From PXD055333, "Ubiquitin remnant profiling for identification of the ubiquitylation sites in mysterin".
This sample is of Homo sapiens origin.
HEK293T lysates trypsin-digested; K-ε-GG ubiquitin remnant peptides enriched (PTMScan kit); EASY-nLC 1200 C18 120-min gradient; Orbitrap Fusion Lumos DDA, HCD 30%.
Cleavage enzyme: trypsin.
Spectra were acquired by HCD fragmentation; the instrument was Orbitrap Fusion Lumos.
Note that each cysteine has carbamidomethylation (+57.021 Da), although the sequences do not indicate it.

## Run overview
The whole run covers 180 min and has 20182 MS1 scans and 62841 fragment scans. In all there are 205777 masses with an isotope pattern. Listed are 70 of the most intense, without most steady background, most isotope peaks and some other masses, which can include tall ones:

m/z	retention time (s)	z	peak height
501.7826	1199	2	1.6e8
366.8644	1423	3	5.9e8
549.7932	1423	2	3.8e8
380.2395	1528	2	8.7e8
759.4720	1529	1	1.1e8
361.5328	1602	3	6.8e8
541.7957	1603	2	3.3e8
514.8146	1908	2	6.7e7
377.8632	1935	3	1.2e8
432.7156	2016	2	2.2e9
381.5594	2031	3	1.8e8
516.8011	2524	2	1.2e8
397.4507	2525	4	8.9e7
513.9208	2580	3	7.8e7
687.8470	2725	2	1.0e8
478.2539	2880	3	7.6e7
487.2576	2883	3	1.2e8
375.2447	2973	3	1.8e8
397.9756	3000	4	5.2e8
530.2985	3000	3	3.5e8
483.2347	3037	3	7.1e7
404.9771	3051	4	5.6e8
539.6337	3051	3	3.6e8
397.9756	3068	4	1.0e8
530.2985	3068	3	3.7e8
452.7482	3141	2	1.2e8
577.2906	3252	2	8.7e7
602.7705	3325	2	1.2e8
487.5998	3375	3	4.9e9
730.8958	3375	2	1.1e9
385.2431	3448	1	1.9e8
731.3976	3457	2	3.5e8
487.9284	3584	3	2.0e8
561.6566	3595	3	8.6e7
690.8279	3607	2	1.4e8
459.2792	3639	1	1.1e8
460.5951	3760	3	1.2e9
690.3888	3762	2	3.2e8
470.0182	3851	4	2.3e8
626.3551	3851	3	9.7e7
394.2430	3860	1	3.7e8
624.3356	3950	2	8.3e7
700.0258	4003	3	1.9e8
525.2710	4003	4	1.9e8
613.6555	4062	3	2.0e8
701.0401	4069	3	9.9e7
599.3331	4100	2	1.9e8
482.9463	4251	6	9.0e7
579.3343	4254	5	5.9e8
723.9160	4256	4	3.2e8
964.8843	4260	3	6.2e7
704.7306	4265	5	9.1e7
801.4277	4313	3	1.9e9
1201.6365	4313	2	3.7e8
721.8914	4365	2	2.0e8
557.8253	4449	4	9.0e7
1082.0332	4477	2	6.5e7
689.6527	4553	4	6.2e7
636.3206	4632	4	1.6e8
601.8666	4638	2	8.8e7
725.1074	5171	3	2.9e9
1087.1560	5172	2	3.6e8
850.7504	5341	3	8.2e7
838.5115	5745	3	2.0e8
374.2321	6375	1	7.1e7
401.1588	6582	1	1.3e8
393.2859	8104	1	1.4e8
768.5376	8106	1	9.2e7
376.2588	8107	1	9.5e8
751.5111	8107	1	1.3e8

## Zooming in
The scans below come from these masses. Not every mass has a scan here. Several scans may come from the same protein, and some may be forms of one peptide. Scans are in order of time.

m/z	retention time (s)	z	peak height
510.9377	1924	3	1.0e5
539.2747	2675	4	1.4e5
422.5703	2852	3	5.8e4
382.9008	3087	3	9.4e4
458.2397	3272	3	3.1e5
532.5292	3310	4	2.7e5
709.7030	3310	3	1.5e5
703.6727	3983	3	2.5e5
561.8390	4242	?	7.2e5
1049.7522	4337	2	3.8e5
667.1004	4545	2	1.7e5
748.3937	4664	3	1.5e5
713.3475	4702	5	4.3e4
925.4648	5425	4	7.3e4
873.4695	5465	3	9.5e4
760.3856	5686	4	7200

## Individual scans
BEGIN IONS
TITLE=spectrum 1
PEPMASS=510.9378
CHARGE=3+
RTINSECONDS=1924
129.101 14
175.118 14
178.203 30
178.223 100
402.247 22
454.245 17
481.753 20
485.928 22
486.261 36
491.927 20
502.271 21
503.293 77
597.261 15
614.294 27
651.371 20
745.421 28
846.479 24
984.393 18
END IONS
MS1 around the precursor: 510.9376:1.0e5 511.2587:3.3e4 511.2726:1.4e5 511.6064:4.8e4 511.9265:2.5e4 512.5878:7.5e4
Candidate: K(gg)GANEATK(gg)TLNR
Match probability: 0.55
Competing matches: another sequence or form (0.45)
Peaks accounted for: 175.118 (y1), 402.247 (y3), 503.293 (y4), 745.421 (y5), 846.479 (y6), 614.294 (b5), 486.261 (y4-17), 597.261 (b5-17)

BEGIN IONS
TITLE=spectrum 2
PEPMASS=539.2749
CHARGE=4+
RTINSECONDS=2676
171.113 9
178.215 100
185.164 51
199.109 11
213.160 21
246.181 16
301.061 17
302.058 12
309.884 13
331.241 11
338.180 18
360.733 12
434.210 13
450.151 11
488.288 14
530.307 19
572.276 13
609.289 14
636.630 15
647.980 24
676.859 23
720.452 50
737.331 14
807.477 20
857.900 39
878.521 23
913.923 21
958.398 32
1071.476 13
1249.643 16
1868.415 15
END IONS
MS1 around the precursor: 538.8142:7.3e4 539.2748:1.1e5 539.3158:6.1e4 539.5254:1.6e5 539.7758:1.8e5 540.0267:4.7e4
Candidate: not identified

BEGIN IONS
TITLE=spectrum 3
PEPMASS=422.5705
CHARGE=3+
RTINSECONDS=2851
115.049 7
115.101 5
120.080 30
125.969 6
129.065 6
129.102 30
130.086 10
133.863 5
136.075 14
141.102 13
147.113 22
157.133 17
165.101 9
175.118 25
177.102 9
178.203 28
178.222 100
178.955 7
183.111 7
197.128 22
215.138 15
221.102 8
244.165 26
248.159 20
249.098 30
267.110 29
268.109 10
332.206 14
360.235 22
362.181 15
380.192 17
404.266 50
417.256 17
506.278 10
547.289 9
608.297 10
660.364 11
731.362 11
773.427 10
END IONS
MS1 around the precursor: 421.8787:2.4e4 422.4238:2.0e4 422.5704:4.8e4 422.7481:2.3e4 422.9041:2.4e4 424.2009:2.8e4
Candidate: EHLLDQLK(gg)R
Match probability: 0.99
Peaks accounted for: 175.118 (y1), 417.256 (y2), 773.427 (y5), 267.110 (b2), 380.192 (b3), 608.297 (b5), 249.098 (b2-18), 362.181 (b3-18)

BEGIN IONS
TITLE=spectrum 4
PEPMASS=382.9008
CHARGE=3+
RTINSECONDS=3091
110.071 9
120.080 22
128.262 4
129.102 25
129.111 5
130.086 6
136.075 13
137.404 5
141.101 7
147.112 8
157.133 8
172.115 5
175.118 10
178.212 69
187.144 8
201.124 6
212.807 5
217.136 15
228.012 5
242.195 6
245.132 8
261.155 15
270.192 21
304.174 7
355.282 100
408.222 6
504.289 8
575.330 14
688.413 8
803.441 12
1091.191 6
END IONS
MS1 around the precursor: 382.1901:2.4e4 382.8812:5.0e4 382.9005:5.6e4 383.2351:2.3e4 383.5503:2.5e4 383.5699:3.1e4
Candidate: no peptide assigned

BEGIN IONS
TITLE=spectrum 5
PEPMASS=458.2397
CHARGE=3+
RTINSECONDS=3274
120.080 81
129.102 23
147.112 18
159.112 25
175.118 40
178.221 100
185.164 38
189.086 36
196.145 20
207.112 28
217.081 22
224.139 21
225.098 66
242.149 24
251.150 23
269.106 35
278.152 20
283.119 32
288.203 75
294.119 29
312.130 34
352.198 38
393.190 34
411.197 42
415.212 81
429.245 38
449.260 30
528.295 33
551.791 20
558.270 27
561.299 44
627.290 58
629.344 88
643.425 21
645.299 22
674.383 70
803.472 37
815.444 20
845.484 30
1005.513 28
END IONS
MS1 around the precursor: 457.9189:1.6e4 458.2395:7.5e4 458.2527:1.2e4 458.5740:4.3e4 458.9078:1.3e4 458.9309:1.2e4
Candidate: SHSVFSVTIHMK
Match probability: 0.99
Peaks accounted for: 147.112 (y1), 278.152 (y2), 415.212 (y3), 528.295 (y4), 629.344 (y5), 815.444 (y7), 225.098 (b2), 312.130 (b3), 411.197 (b4), 558.270 (b5), 645.299 (b6), 129.102 (y1-18), 294.119 (b3-18), 393.190 (b4-18), 627.290 (b6-18), 251.150 (int IH), 269.106 (int HM), 352.198 (int TIH), 120.080 (imm(F))

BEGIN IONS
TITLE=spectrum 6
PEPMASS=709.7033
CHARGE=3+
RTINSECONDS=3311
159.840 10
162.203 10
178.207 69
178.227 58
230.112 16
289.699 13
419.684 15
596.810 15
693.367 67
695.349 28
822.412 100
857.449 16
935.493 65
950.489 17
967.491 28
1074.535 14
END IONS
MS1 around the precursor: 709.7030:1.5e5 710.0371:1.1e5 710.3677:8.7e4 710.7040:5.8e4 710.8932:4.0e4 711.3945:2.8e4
Candidate: TQLAHGSPTGK(gg)IEGFTNVR
Match probability: 0.90
Peaks accounted for: 693.367 (y6), 822.412 (y7), 935.493 (y8), 857.449 (y15^2), 230.112 (b2), 695.349 (b7), 596.810 (b11^2)

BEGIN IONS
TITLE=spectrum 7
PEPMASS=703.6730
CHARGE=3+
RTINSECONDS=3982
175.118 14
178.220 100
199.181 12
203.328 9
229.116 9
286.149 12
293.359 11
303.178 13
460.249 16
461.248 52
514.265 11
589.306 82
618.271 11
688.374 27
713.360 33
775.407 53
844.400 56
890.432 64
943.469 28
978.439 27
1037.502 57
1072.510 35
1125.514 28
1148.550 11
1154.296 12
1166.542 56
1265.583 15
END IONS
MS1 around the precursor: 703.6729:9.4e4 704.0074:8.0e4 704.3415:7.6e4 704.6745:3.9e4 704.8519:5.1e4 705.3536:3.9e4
Candidate: no confident match

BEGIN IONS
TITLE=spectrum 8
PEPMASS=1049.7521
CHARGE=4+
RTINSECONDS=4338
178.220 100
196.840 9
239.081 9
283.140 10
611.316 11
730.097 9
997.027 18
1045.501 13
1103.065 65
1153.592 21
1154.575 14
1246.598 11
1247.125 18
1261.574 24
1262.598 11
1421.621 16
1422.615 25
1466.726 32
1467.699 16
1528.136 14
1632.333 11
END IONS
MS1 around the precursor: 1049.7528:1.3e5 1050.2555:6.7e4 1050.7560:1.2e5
Candidate: no peptide assigned

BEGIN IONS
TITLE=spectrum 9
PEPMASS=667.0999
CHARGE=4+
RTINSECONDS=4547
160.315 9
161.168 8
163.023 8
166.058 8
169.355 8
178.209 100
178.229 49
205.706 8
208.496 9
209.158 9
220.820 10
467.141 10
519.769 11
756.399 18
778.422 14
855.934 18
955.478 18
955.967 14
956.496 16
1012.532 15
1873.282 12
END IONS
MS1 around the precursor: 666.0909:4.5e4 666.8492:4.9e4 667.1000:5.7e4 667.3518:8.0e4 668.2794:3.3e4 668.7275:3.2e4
Candidate: no reliable match

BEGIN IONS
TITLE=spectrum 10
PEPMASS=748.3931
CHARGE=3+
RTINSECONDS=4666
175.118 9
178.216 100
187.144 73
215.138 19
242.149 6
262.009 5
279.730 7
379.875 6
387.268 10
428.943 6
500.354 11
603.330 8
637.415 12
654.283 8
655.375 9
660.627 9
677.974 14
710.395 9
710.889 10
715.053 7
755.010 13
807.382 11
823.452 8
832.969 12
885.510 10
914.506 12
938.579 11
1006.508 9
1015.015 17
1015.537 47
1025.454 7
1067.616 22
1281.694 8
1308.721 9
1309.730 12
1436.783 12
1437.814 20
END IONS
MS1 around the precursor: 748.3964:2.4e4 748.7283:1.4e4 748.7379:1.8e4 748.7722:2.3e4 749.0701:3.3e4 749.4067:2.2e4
Candidate: not identified

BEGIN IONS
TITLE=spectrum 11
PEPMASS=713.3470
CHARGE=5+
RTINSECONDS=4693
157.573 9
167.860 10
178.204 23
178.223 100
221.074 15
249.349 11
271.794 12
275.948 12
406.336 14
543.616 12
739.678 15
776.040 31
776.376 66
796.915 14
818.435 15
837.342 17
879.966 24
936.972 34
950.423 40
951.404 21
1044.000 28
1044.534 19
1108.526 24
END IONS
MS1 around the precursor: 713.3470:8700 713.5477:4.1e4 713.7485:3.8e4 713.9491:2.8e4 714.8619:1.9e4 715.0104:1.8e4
Candidate: SDYDREALLGVQEDVDEYVK(gg)LGHEEQQKR
Match probability: 0.30
Competing matches: SDYDREALLGVQEDVDEYVKLGHEEQQK(gg)R (0.30); another sequence or form (0.40)
Peaks accounted for under the best match: 543.616 (y12^3), 936.972 (y14^2), 1044.000 (y16^2), 1108.526 (y17^2), 837.342 (b7), 950.423 (b8)

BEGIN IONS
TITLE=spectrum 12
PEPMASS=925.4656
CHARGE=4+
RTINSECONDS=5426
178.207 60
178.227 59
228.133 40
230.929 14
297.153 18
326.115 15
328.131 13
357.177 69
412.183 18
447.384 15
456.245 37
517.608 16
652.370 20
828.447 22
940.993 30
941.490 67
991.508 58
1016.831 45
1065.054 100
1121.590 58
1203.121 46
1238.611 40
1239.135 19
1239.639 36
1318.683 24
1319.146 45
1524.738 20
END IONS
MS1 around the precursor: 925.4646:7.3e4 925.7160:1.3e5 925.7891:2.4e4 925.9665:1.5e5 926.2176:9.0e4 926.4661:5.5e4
Candidate: VQEVPVPNEACAYLFTPEWLQGINK(gg)DRPTGR
Match probability: 0.90
Peaks accounted for: 940.993 (y15^2), 991.508 (y16^2), 1065.054 (y17^2), 1121.590 (y18^2), 1203.121 (y19^2), 228.133 (b2), 357.177 (b3), 456.245 (b4), 652.370 (b6), 412.183 (int PNEA)

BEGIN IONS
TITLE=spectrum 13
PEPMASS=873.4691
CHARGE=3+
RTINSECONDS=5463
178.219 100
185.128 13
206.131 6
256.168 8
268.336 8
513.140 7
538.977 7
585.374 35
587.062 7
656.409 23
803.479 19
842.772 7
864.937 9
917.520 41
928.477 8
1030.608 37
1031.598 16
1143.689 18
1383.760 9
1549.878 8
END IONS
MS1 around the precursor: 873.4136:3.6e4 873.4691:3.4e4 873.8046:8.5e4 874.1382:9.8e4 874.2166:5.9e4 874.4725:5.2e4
Candidate: IAAENELNQSYK(gg)IINFAPSLLR
Match probability: 0.90
Peaks accounted for: 585.374 (y5), 656.409 (y6), 803.479 (y7), 917.520 (y8), 1030.608 (y9), 1143.689 (y10), 185.128 (b2), 256.168 (b3)

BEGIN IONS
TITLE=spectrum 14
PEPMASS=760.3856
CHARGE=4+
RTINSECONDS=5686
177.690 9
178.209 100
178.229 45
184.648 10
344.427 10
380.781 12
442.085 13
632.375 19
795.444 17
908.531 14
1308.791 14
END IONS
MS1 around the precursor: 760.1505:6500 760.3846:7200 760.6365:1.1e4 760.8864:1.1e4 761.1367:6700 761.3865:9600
Candidate: MKFDIFEDYASPTTAAQTLLYTAAK(gg)K
Match probability: 0.55
Competing matches: another sequence or form (0.45)
Peaks accounted for: 632.375 (y5), 795.444 (y6), 908.531 (y7)

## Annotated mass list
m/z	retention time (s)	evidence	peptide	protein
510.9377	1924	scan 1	K(gg)GANEATK(gg)TLNR (uncertain)	SNU13, if the peptide is right
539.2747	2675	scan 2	no label	-
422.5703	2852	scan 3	EHLLDQLK(gg)R	KIF11
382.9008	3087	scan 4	no label	-
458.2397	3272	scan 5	SHSVFSVTIHMK	KIF11
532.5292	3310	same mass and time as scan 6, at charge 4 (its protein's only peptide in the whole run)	TQLAHGSPTGK(gg)IEGFTNVR	GIPC3 (rests on one peptide)
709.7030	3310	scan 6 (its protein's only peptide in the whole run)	TQLAHGSPTGK(gg)IEGFTNVR	GIPC3 (rests on one peptide)
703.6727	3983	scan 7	no label	-
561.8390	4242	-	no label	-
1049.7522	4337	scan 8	no label	-
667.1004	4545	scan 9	no label	-
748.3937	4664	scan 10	no label	-
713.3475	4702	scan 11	SDYDREALLGVQEDVDEYVK(gg)LGHEEQQKR (only a guess)	RCN2, if the peptide is right
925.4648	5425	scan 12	VQEVPVPNEACAYLFTPEWLQGINK(gg)DRPTGR	ARHGEF40
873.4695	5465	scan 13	IAAENELNQSYK(gg)IINFAPSLLR	IPO8
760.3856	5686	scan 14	MKFDIFEDYASPTTAAQTLLYTAAK(gg)K (uncertain)	IPO8, if the peptide is right

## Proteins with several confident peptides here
- Scans 3 and 5: 2 peptides of Kinesin-like protein KIF11 (KIF11, P52732). These scans cover residues 235-246 and 945-953 of its 1056 residues.